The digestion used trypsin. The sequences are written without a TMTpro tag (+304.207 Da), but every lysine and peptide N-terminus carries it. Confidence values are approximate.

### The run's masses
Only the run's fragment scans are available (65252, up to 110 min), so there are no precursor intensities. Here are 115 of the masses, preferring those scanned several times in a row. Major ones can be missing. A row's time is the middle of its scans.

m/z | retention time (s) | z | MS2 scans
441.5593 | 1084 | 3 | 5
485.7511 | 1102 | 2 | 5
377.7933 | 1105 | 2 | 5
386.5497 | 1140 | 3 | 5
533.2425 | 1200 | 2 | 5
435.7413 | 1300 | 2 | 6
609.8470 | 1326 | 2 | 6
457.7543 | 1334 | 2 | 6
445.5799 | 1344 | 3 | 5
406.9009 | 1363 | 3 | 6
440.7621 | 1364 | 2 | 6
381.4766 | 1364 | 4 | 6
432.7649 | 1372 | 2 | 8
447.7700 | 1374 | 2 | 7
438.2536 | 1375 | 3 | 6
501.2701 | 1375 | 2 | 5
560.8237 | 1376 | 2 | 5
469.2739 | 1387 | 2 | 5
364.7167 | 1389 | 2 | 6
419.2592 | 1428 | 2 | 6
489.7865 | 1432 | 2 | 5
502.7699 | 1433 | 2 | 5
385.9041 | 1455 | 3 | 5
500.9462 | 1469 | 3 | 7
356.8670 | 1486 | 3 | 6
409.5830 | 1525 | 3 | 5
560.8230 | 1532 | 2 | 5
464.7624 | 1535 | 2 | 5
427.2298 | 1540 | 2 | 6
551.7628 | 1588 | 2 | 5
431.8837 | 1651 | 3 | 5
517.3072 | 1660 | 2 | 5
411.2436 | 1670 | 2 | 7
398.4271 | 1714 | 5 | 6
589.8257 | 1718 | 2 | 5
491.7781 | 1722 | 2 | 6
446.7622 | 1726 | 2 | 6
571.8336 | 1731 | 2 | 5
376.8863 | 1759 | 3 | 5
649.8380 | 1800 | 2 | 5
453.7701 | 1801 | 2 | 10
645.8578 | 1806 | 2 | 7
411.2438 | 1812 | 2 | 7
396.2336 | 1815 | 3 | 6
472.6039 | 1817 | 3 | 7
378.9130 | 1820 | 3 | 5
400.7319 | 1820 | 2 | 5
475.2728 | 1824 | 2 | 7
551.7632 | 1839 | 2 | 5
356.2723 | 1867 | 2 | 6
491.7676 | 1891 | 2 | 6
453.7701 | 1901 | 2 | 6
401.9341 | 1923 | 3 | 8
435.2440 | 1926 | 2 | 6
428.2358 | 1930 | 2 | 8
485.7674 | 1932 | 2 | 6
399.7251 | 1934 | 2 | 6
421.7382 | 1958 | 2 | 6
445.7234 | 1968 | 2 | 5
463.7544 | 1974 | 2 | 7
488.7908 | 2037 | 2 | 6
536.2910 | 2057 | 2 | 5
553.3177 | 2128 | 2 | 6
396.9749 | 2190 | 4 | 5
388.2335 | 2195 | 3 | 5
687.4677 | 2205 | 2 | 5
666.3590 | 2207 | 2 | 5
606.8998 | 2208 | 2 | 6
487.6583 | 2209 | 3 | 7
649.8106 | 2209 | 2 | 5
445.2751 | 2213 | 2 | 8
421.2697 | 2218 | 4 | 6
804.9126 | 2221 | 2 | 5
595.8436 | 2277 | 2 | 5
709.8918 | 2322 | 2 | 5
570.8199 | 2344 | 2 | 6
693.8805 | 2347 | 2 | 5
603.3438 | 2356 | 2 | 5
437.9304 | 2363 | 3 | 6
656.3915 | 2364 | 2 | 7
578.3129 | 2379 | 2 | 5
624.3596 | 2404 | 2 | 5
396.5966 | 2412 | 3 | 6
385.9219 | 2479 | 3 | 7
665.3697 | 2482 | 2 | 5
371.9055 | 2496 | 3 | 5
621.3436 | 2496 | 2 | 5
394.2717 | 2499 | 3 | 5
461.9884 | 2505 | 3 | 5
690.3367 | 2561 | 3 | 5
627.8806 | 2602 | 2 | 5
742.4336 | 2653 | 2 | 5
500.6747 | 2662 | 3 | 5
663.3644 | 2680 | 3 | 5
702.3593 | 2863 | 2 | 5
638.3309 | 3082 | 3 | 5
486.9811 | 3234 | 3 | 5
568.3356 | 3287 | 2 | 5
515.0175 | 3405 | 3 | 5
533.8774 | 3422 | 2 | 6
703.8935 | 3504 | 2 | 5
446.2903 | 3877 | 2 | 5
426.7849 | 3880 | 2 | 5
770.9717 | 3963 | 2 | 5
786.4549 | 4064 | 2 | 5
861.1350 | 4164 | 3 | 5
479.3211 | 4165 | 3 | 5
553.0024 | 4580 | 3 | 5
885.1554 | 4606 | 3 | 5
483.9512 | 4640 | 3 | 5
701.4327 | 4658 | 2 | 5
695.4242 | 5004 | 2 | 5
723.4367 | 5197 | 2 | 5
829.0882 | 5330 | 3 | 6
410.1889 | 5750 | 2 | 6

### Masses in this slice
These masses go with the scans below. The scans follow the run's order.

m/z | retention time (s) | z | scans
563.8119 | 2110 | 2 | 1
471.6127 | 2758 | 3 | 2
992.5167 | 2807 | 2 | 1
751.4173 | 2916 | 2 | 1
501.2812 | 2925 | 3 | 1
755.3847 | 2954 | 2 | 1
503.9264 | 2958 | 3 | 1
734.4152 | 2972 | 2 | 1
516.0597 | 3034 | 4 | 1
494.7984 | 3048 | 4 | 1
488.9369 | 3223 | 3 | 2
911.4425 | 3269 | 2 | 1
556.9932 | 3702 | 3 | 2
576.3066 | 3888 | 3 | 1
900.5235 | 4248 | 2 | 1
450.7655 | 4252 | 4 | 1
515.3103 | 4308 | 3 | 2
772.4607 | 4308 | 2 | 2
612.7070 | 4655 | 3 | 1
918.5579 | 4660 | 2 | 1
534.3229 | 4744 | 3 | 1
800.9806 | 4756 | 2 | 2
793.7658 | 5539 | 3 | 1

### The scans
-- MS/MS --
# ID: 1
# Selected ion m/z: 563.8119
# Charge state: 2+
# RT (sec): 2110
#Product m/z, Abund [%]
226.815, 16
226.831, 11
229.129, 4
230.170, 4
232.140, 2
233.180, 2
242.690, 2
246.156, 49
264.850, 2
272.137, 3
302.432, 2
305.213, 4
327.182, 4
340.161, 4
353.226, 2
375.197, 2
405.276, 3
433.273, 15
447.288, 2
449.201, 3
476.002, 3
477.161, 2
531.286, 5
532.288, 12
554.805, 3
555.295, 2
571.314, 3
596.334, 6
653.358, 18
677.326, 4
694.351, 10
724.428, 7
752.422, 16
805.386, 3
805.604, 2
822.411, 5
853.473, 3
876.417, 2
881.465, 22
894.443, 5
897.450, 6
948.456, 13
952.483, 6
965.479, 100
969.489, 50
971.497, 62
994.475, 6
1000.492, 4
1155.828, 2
Peak labels: 229.129: y(2)-NH3, 246.156: y(2), 305.213: intact tag, 375.197: y(3), 405.276: a(1), 433.273: b(1), 449.201: YGVE internal, 531.286: y(5), 554.805: parent-H2O++, 555.295: parent-NH3++, 596.334: b(2), 653.358: b(3), 677.326: y(6)-NH3, 694.351: y(6), 724.428: a(4), 752.422: b(4), 853.473: a(5), 881.465: b(5)
Proposed sequence: QYGVEAR
Confidence in the match: almost certain, 98%

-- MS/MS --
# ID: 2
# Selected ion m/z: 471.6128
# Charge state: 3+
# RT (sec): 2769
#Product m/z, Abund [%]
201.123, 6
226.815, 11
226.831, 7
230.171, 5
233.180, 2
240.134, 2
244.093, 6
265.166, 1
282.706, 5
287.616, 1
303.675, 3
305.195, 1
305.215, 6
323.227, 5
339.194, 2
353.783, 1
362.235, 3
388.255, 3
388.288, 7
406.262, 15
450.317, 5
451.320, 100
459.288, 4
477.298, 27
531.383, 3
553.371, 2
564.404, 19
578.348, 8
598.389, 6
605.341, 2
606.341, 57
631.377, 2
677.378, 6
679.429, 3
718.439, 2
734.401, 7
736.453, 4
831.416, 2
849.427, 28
Peak labels: 244.093: AGD internal, 282.706: y(2)++, 305.215: intact tag, 406.262: b(1), 451.320: y(1), 459.288: b(2)-H2O, 477.298: b(2), 564.404: y(2), 578.348: a(3), 606.341: b(3), 677.378: b(4), 679.429: y(3), 718.439: y(4)-H2O, 734.401: b(5), 736.453: y(4), 831.416: b(6)-H2O, 849.427: b(6)
Proposed sequence: TAEAGDLK
Confidence in the match: almost certain, 99%

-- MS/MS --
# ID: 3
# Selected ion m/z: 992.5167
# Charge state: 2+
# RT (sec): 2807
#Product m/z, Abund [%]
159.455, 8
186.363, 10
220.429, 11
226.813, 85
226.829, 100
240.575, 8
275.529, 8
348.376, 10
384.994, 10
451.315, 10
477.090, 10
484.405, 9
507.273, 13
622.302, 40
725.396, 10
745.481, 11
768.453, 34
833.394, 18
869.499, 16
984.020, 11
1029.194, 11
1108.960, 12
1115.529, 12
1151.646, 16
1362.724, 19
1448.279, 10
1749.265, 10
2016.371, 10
Peak labels: 451.315: y(1), 507.273: b(2), 622.302: b(3), 768.453: y(4), 833.394: b(5), 869.499: y(5), 984.020: parent-NH3++, 1115.529: b(8), 1151.646: y(8), 1362.724: y(10)
Proposed sequence: SDDPNPANTPYGK
Confidence in the match: almost certain, 99%

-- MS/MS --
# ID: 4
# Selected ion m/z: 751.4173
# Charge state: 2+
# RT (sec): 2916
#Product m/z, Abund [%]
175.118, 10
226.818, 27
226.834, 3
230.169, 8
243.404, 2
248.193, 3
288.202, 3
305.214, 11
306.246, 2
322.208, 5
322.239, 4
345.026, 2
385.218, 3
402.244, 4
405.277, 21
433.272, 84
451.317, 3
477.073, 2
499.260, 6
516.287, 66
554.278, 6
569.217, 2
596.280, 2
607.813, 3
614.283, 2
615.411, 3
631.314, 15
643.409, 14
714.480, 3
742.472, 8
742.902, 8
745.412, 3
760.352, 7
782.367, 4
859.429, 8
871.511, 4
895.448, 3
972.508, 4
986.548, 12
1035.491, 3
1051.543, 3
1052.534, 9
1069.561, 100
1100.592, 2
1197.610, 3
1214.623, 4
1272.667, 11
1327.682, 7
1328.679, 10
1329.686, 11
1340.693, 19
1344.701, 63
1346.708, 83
Peak labels: 175.118: y(1), 288.202: y(2), 305.214: intact tag, 385.218: y(3)-NH3, 402.244: y(3), 405.277: a(1), 433.272: b(1), 499.260: y(4)-NH3, 516.287: y(4), 554.278: PLVED internal, 614.283: y(5)-NH3, 615.411: a(3), 631.314: y(5), 643.409: b(3), 714.480: a(4), 742.472: b(4), 742.902: parent-NH3++, 760.352: y(6), 859.429: y(7), 871.511: b(5), 972.508: y(8), 986.548: b(6), 1051.543: y(9)-H2O, 1052.534: y(9)-NH3, 1069.561: y(9), 1100.592: b(7), 1197.610: b(8)-NH3, 1214.623: b(8)
Proposed sequence: QPLVEDNNIR
Confidence in the match: almost certain, 99%

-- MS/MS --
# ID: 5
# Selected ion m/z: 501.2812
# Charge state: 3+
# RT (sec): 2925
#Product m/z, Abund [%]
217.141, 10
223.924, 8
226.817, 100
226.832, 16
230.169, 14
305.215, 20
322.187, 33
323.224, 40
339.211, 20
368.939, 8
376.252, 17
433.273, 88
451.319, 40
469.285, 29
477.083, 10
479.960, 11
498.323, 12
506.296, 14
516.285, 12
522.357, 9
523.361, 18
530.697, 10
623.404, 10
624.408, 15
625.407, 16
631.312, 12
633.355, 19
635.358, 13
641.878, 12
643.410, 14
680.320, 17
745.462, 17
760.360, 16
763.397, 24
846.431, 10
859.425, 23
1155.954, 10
The same neutral mass as scan 4, at another charge and at about the same time. The peaks in common include that scan's b(1), b(3), y(4), y(5), y(6) and y(7).
Peak labels: 305.215: intact tag, 433.273: b(1), 516.285: y(4), 625.407: b(3)-H2O, 631.312: y(5), 643.410: b(3), 760.360: y(6), 859.425: y(7)
Proposed sequence: QPLVEDNNIR
Confidence in the match: almost certain, 99%

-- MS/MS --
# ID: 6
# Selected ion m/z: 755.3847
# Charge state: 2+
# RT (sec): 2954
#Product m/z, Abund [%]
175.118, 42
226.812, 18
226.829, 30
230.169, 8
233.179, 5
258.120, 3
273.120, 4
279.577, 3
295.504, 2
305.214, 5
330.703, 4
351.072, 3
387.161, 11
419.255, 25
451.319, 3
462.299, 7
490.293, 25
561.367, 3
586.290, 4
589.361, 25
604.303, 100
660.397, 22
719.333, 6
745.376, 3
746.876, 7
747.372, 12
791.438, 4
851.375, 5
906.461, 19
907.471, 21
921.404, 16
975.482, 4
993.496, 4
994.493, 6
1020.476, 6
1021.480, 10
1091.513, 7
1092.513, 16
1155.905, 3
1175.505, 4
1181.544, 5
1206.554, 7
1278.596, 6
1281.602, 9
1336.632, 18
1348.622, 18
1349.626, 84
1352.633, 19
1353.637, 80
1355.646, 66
Peak labels: 175.118: y(1), 273.120: y(2)-NH3, 305.214: intact tag, 387.161: y(3)-NH3, 419.255: b(1), 462.299: a(2), 490.293: b(2), 561.367: a(3), 586.290: y(5)-H2O, 589.361: b(3), 604.303: y(5), 660.397: b(4), 719.333: y(6), 746.876: parent-NH3++, 791.438: b(5), 906.461: b(6), 907.471: b(6) isotope, 921.404: y(8), 975.482: b(7)-H2O, 993.496: b(7), 1020.476: y(9), 1091.513: y(10)
Proposed sequence: NAVAMDSLNDR
Confidence in the match: almost certain, 99%

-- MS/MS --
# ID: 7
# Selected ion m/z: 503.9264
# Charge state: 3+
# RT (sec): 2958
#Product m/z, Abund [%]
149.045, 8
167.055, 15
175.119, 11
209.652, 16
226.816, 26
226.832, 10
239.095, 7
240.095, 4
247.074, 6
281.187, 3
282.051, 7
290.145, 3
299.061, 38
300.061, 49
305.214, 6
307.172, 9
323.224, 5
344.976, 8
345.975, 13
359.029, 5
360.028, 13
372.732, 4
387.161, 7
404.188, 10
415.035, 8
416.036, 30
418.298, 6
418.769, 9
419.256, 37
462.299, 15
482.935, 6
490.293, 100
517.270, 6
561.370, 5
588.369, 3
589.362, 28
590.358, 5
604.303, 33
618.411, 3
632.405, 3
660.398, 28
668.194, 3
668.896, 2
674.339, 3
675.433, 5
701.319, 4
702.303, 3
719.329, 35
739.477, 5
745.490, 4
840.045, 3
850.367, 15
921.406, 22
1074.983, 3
The same neutral mass as scan 6, in a different charge state and at about the same time. The peaks in common include that scan's b(1), b(2), b(3), b(4), y(1), y(5), y(6) and y(8).
Peak labels: 175.119: y(1), 247.074: MD internal, 290.145: y(2), 305.214: intact tag, 387.161: y(3)-NH3, 404.188: y(3), 419.256: b(1), 462.299: a(2), 490.293: b(2), 517.270: y(4), 561.370: a(3), 589.362: b(3), 604.303: y(5), 632.405: a(4), 660.398: b(4), 701.319: y(6)-H2O, 702.303: y(6)-NH3, 719.329: y(6), 850.367: y(7), 921.406: y(8)
Proposed sequence: NAVAMDSLNDR
Confidence in the match: almost certain, 99%

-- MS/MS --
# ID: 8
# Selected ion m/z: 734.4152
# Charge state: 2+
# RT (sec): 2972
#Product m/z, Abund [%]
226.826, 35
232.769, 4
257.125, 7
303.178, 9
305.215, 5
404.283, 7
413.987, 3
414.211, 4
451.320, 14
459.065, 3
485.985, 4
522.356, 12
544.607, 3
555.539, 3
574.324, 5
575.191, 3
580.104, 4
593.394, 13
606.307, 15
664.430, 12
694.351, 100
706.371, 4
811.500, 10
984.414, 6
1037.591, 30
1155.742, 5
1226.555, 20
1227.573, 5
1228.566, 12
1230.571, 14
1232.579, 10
Peak labels: no ion series assigned
Proposed sequence: unknown

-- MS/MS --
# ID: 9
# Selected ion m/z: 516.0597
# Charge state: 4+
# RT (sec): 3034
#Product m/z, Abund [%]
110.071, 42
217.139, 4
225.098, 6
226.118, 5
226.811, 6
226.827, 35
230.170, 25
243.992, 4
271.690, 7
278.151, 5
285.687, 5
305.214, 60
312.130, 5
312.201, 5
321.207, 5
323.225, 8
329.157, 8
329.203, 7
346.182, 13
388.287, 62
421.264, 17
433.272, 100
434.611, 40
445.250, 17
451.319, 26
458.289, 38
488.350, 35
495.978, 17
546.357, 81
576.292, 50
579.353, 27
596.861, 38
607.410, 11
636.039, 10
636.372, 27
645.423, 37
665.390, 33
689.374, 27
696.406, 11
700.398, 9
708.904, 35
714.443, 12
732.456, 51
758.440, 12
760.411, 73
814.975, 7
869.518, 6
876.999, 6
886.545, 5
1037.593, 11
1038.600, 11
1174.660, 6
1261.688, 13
Peak labels: 110.071: H immonium, 225.098: SH internal, 305.214: intact tag, 329.157: y(3)-NH3, 346.182: y(3), 433.272: b(1), 434.611: b(6)+++, 445.250: y(4), 458.289: b(7)+++, 495.978: b(8)+++, 546.357: b(2), 576.292: y(5), 596.861: y(8)++, 645.423: b(3), 665.390: y(9)++, 689.374: y(6), 700.398: y(10)-NH3++, 708.904: y(10)++, 714.443: b(4)-H2O, 732.456: b(4), 758.440: y(11)++, 760.411: y(7), 814.975: y(12)++, 869.518: b(5)
Proposed sequence: QLVSHKAIMVNGR
Confidence in the match: almost certain, 99%

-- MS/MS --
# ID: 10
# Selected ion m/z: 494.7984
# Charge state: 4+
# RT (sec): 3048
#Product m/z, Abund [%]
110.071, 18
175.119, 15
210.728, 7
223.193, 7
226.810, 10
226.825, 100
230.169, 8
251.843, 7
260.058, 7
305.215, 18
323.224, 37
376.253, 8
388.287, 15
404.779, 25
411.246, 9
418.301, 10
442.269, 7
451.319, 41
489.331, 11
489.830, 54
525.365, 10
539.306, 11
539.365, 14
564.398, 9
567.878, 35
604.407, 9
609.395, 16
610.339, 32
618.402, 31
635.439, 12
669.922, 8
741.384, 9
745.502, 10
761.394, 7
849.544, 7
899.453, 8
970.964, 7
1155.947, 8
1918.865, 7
Peak labels: 110.071: H immonium, 175.119: y(1), 305.215: intact tag, 404.779: b(2)++, 411.246: y(3), 489.830: b(4)++, 539.306: y(4), 539.365: b(5)++, 567.878: b(6)++, 609.395: b(7)-H2O++, 610.339: y(5), 618.402: b(7)++, 741.384: y(6), 899.453: y(8)
Proposed sequence: KALGVGTMAQVHR
Confidence in the match: almost certain, 99%

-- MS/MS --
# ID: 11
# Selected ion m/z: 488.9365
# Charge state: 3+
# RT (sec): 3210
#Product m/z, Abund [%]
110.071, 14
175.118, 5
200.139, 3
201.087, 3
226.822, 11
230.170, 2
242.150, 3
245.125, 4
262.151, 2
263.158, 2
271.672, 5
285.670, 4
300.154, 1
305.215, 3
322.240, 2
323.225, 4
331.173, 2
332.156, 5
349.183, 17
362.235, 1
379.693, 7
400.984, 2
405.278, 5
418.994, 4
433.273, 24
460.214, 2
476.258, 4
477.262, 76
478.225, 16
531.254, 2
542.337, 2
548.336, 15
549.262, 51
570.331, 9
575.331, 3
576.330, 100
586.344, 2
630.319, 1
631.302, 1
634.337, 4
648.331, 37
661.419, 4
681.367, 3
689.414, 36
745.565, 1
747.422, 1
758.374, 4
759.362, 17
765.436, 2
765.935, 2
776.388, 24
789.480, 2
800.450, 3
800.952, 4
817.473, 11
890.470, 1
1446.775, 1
Peak labels: 175.118: y(1), 201.087: AE internal, 242.150: IQ internal, 245.125: y(2)-NH3, 262.151: y(2), 300.154: VAE internal, 305.215: intact tag, 331.173: y(3)-H2O, 332.156: y(3)-NH3, 349.183: y(3), 362.235: b(1), 379.693: y(7)-H2O++, 460.214: y(4)-H2O, 477.262: b(2), 478.225: y(4), 531.254: y(5)-H2O, 548.336: a(3), 549.262: y(5), 576.330: b(3), 630.319: y(6)-H2O, 631.302: y(6)-NH3, 648.331: y(6), 661.419: a(4), 689.414: b(4), 758.374: y(7)-H2O, 759.362: y(7)-NH3, 776.388: y(7), 789.480: a(5), 800.450: b(5)-NH3, 817.473: b(5)
Proposed sequence: GDVIQVAESSR
Confidence in the match: almost certain, 99%

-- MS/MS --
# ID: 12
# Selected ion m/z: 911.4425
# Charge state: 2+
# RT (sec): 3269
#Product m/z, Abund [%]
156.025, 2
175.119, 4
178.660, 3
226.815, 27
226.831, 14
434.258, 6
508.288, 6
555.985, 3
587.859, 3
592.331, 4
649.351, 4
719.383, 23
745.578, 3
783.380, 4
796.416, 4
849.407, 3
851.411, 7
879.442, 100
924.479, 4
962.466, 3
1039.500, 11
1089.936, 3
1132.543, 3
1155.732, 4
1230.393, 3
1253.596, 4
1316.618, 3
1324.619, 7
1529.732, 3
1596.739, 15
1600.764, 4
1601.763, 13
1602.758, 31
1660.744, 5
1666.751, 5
Peak labels: 175.119: y(1), 434.258: b(1), 592.331: b(3), 649.351: b(4), 719.383: y(6)-CH4SO, 783.380: y(6), 796.416: b(5), 879.442: parent-CH4SO++, 924.479: b(7), 962.466: y(9)-CH4SO, 1039.500: b(8), 1253.596: y(12)-CH4SO, 1316.618: b(10)
Proposed sequence: EASGFGADYNAM(ox)IR
Confidence in the match: highly likely, 90%

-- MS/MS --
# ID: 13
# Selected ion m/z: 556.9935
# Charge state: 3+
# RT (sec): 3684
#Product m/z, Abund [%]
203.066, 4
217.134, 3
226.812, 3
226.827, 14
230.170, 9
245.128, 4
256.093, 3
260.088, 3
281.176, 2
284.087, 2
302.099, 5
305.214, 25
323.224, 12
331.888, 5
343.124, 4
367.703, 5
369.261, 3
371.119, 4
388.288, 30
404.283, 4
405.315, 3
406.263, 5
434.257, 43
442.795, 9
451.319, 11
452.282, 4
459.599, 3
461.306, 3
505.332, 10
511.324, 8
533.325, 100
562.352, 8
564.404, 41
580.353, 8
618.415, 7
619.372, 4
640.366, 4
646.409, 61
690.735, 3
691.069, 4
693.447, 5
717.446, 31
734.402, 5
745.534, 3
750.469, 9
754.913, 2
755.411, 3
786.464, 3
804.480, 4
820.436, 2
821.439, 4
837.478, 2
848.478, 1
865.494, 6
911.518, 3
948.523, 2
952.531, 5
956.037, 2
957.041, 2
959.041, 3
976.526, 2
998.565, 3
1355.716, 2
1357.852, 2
Peak labels: 203.066: SN(deam) internal, 260.088: SN(deam)G internal, 284.087: N(deam)GE-H2O internal, 302.099: N(deam)GE internal, 305.214: intact tag, 406.263: a(1), 434.257: b(1), 505.332: a(2), 533.325: b(2), 562.352: EK internal, 564.404: y(2), 618.415: a(3), 619.372: GEK internal, 646.409: b(3), 693.447: y(3), 717.446: b(4), 734.402: N(deam)GEK internal, 750.469: y(4), 786.464: b(5)-H2O, 804.480: b(5), 865.494: y(5), 952.531: y(6), 976.526: b(7)
Proposed sequence: EVIASN(deam)GEKL
Confidence in the match: almost certain, 99%

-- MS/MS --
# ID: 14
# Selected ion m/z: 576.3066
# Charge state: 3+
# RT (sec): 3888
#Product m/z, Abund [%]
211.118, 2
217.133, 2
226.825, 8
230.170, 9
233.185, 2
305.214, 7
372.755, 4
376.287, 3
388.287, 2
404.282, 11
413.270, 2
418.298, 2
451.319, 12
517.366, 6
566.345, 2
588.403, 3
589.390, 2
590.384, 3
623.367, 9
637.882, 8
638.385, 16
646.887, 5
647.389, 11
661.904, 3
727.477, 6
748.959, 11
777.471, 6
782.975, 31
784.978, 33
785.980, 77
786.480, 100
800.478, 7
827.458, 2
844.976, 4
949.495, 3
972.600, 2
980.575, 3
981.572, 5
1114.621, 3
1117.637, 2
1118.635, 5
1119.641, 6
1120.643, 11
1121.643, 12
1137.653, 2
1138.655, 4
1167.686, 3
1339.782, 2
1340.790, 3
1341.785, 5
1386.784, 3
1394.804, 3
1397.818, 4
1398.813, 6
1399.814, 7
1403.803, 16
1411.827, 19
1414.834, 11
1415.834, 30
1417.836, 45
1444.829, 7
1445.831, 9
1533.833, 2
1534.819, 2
Peak labels: no ion series assigned
Proposed sequence: no peptide assigned

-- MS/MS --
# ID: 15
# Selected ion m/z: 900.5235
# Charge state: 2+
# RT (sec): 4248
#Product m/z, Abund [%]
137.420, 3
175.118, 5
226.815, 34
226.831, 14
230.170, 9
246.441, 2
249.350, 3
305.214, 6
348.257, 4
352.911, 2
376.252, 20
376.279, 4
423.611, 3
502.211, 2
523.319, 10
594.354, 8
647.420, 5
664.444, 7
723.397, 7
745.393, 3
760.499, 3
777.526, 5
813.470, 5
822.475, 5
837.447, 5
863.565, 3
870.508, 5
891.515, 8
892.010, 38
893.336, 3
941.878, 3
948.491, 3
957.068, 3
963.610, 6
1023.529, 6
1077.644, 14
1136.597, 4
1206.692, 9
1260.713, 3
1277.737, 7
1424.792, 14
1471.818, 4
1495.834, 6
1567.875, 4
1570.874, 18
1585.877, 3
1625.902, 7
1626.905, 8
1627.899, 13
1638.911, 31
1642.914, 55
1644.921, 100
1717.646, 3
Peak labels: 175.118: y(1), 305.214: intact tag, 348.257: a(1), 376.252: b(1), 523.319: b(2), 594.354: b(3), 647.420: y(3)-NH3, 664.444: y(3), 723.397: b(4), 760.499: y(4)-NH3, 777.526: y(4), 813.470: b(9)++, 837.447: b(5), 891.515: parent-H2O++, 892.010: parent-NH3++, 963.610: y(5), 1023.529: b(6), 1077.644: y(6), 1136.597: b(7), 1206.692: y(7), 1260.713: y(8)-NH3, 1277.737: y(8), 1424.792: y(9), 1625.902: b(9), 1626.905: b(9) isotope, 1627.899: b(9) 2nd isotope
Proposed sequence: AFAENWLGKR
Confidence in the match: almost certain, 99%

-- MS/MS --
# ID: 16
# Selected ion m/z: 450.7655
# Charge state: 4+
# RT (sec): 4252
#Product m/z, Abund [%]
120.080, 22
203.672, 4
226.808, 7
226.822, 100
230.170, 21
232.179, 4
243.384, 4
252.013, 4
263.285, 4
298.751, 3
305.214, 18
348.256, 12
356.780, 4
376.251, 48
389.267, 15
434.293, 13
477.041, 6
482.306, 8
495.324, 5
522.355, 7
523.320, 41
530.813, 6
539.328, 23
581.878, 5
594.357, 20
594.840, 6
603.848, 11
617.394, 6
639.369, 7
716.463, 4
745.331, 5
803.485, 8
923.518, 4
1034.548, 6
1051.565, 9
The same neutral mass as scan 15, at another charge and at about the same time. Recurring here: scan 15's b(1), b(2) and b(3).
Peak labels: 120.080: F immonium, 305.214: intact tag, 348.256: a(1), 376.251: b(1), 389.267: y(4)++, 482.306: y(5)++, 495.324: a(2), 523.320: b(2), 530.813: y(6)-NH3++, 539.328: y(6)++, 594.357: b(3), 594.840: y(7)-H2O++, 603.848: y(7)++, 639.369: y(8)++
Proposed sequence: AFAENWLGKR
Confidence in the match: almost certain, 99%

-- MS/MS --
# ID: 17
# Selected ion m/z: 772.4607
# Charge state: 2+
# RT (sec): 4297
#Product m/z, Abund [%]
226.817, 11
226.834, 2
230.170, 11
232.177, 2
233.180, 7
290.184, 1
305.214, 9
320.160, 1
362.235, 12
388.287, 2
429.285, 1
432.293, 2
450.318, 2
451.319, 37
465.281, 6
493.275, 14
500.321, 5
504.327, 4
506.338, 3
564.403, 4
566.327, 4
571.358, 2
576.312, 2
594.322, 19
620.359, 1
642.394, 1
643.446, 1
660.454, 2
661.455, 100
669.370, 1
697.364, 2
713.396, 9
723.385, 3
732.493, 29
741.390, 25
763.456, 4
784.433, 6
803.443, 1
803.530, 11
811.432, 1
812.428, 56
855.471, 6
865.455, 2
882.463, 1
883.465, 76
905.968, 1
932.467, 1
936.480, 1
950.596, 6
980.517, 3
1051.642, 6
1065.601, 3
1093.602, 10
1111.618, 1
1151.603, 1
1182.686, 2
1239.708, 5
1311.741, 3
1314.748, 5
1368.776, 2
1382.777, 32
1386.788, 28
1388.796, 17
Peak labels: 305.214: intact tag, 320.160: TFA internal, 362.235: b(1), 451.319: y(1), 465.281: a(2), 493.275: b(2), 564.403: y(2), 566.327: a(3), 576.312: b(3)-H2O, 594.322: b(3), 643.446: y(3)-H2O, 661.455: y(3), 713.396: a(4), 723.385: b(4)-H2O, 732.493: y(4), 741.390: b(4), 763.456: parent-H2O++, 784.433: a(5), 803.530: y(5), 812.428: b(5), 855.471: a(6), 865.455: b(6)-H2O, 883.465: b(6), 950.596: y(6), 980.517: b(7), 1051.642: y(7), 1065.601: a(8), 1093.602: b(8), 1182.686: y(8)
Proposed sequence: GMTFAAPIK
Confidence in the match: almost certain, 99%

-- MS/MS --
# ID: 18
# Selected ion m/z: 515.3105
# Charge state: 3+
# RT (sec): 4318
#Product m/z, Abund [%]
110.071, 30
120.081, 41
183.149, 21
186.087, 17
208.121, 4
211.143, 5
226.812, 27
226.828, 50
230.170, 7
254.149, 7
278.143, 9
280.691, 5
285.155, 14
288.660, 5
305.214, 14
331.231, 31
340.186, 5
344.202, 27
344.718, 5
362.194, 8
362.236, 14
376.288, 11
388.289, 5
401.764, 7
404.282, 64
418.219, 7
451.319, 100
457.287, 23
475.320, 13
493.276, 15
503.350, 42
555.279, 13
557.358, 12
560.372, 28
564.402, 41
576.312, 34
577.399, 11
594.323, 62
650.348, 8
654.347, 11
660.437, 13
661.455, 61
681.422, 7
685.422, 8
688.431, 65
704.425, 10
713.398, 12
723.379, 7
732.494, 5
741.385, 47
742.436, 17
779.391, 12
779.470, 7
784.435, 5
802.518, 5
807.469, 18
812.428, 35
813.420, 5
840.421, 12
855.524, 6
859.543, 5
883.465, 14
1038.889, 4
The same neutral mass as scan 17, in a different charge state and at about the same time. Shared peaks include that scan's b(3), b(4), b(5), b(6), y(1), y(2), y(3) and y(4).
Peak labels: 120.081: F immonium, 183.149: PI-CO internal, 211.143: PI internal, 305.214: intact tag, 331.231: y(3)++, 362.236: b(1), 451.319: y(1), 493.276: b(2), 564.402: y(2), 576.312: b(3)-H2O, 594.323: b(3), 661.455: y(3), 713.398: a(4), 723.379: b(4)-H2O, 732.494: y(4), 741.385: b(4), 784.435: a(5), 812.428: b(5), 883.465: b(6)
Proposed sequence: GMTFAAPIK
Confidence in the match: almost certain, 99%
Another precursor seems to contribute: GITQWVHGWR [z=3] - 418.219: y(3), 475.320: b(2), 555.279: y(4), 654.347: y(5), 704.425: b(4), 840.421: y(6)

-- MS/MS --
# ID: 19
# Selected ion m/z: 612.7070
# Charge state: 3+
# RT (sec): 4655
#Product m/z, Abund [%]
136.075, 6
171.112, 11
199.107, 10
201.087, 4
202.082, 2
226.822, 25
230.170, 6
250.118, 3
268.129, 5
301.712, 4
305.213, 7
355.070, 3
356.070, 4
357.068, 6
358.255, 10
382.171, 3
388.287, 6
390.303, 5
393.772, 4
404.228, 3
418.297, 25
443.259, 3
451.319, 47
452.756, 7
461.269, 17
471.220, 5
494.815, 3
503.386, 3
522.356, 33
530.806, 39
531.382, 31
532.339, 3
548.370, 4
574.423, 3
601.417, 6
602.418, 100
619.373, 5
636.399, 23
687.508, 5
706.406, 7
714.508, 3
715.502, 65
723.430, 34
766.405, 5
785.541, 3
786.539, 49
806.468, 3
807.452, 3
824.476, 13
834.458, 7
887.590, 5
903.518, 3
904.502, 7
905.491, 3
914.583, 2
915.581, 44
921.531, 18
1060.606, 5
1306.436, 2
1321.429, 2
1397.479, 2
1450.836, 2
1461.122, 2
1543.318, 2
Peak labels: 171.112: PT-CO internal, 199.107: PT internal, 201.087: AE internal, 202.082: SN internal, 305.213: intact tag, 390.303: a(1), 404.228: y(5)-NH3++, 418.297: b(1), 451.319: y(1), 452.756: y(6)-NH3++, 461.269: y(6)++, 471.220: PTSNA internal, 503.386: a(2), 522.356: y(2), 531.382: b(2), 574.423: a(3), 602.418: b(3), 619.373: y(3)-NH3, 636.399: y(3), 687.508: a(4), 706.406: y(4)-NH3, 715.502: b(4), 723.430: y(4), 786.539: b(5), 806.468: y(5)-H2O, 807.452: y(5)-NH3, 824.476: y(5), 887.590: a(6), 903.518: y(6)-H2O, 904.502: y(6)-NH3, 915.581: b(6), 921.531: y(6)
Proposed sequence: LLALAEPTSNAK
Confidence in the match: almost certain, 99%

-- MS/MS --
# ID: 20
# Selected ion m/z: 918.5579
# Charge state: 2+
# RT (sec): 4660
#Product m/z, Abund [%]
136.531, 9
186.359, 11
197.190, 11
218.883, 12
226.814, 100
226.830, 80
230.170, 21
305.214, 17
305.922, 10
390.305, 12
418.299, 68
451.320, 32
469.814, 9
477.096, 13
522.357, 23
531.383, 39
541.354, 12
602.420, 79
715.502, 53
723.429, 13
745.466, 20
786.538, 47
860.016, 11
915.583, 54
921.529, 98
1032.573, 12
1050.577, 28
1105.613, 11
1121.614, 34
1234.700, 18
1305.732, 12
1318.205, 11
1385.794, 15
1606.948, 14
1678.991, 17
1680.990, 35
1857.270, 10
Same neutral mass as scan 19, in a different charge state and at about the same time. Shared peaks include that scan's b(3), b(4), b(5), b(6), y(1), y(2), y(4) and y(6).
Peak labels: 305.214: intact tag, 390.305: a(1), 418.299: b(1), 451.320: y(1), 522.357: y(2), 531.383: b(2), 602.420: b(3), 715.502: b(4), 723.429: y(4), 786.538: b(5), 915.583: b(6), 921.529: y(6), 1032.573: y(7)-H2O, 1050.577: y(7), 1121.614: y(8), 1234.700: y(9), 1305.732: y(10), 1385.794: b(11)
Proposed sequence: LLALAEPTSNAK
Confidence in the match: almost certain, 99%

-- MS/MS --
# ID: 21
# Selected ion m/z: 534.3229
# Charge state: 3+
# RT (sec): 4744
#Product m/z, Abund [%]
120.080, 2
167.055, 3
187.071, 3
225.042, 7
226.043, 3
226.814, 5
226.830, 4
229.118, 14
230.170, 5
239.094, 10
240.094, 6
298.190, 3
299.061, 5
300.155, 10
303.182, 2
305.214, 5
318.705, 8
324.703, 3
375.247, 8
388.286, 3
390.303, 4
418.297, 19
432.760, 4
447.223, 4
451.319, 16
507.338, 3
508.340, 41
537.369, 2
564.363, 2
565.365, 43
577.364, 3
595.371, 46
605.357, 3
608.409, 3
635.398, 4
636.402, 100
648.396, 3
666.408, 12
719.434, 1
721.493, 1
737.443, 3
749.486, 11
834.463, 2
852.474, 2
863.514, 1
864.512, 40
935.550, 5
Peak labels: 120.080: F immonium, 187.071: DA internal, 229.118: LD internal, 298.190: y(3)++, 300.155: ALD internal, 305.214: intact tag, 324.703: y(4)-H2O++, 390.303: a(1), 418.297: b(1), 447.223: FALD internal, 451.319: y(1), 508.340: y(2), 537.369: a(2), 565.365: b(2), 577.364: y(3)-H2O, 595.371: y(3), 608.409: a(3), 636.402: b(3), 648.396: y(4)-H2O, 666.408: y(4), 719.434: y(5)-H2O, 721.493: a(4), 737.443: y(5), 749.486: b(4), 834.463: y(6)-H2O, 852.474: y(6), 864.512: b(5), 935.550: b(6)
Proposed sequence: LFALDAASGK
Confidence in the match: almost certain, 99%

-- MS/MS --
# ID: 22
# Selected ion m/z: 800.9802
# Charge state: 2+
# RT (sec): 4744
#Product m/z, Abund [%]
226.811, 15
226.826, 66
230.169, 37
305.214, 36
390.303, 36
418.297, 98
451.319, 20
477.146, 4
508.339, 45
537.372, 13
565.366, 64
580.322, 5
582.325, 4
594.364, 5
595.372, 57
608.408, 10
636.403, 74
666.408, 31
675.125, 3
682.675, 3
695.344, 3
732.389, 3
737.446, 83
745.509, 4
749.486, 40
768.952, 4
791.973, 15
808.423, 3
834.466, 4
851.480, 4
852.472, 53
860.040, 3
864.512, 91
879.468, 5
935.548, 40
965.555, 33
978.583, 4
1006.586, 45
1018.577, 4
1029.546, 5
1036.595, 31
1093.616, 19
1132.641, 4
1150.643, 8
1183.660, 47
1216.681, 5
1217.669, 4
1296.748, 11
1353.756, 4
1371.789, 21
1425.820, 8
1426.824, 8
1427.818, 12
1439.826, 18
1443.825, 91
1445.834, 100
Same neutral mass as scan 21, at another charge and at about the same time. Shared peaks include scan 21's b(5), b(6), y(1), y(2), y(3), y(4), y(5) and y(6).
Peak labels: 305.214: intact tag, 390.303: a(1), 418.297: b(1), 451.319: y(1), 508.339: y(2), 537.372: a(2), 565.366: b(2), 595.372: y(3), 608.408: a(3), 636.403: b(3), 666.408: y(4), 737.446: y(5), 749.486: b(4), 791.973: parent-H2O++, 834.466: y(6)-H2O, 852.472: y(6), 864.512: b(5), 935.548: b(6), 965.555: y(7), 1006.586: b(7), 1018.577: y(8)-H2O, 1036.595: y(8), 1093.616: b(8), 1150.643: b(9), 1183.660: y(9)
Proposed sequence: LFALDAASGK
Confidence in the match: almost certain, 99%

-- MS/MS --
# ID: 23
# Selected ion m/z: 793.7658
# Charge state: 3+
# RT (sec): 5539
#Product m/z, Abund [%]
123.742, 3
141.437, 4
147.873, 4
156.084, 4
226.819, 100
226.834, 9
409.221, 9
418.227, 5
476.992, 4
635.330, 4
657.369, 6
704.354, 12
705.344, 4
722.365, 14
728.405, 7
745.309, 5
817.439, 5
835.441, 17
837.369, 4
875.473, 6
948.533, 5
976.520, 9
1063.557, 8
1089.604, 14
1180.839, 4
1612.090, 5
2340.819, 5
Peak labels: 635.330: b(3), 657.369: y(6), 704.354: b(4)-H2O, 705.344: b(4)-NH3, 722.365: b(4), 728.405: y(7), 817.439: b(5)-H2O, 835.441: b(5), 875.473: y(8), 948.533: b(6), 976.520: y(9), 1063.557: b(7), 1089.604: y(10)
Proposed sequence: DSQSLLDQVITFANGPLTR
Confidence in the match: almost certain, 99%

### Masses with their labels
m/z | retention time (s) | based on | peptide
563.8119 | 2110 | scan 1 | QYGVEAR
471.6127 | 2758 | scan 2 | TAEAGDLK
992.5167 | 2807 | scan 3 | SDDPNPANTPYGK
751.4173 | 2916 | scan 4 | QPLVEDNNIR
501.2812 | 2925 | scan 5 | QPLVEDNNIR
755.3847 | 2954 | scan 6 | NAVAMDSLNDR
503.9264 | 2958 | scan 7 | NAVAMDSLNDR
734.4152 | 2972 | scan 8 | no label
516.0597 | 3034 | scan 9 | QLVSHKAIMVNGR
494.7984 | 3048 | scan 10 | KALGVGTMAQVHR
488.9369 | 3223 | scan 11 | GDVIQVAESSR
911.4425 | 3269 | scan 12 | EASGFGADYNAM(ox)IR
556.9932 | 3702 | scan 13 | EVIASN(deam)GEKL
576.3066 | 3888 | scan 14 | no label
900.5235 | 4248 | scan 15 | AFAENWLGKR
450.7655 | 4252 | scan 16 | AFAENWLGKR
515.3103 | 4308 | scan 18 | GMTFAAPIK
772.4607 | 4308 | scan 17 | GMTFAAPIK
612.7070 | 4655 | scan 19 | LLALAEPTSNAK
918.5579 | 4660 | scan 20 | LLALAEPTSNAK
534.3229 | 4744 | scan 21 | LFALDAASGK
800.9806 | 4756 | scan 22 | LFALDAASGK
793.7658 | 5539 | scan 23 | DSQSLLDQVITFANGPLTR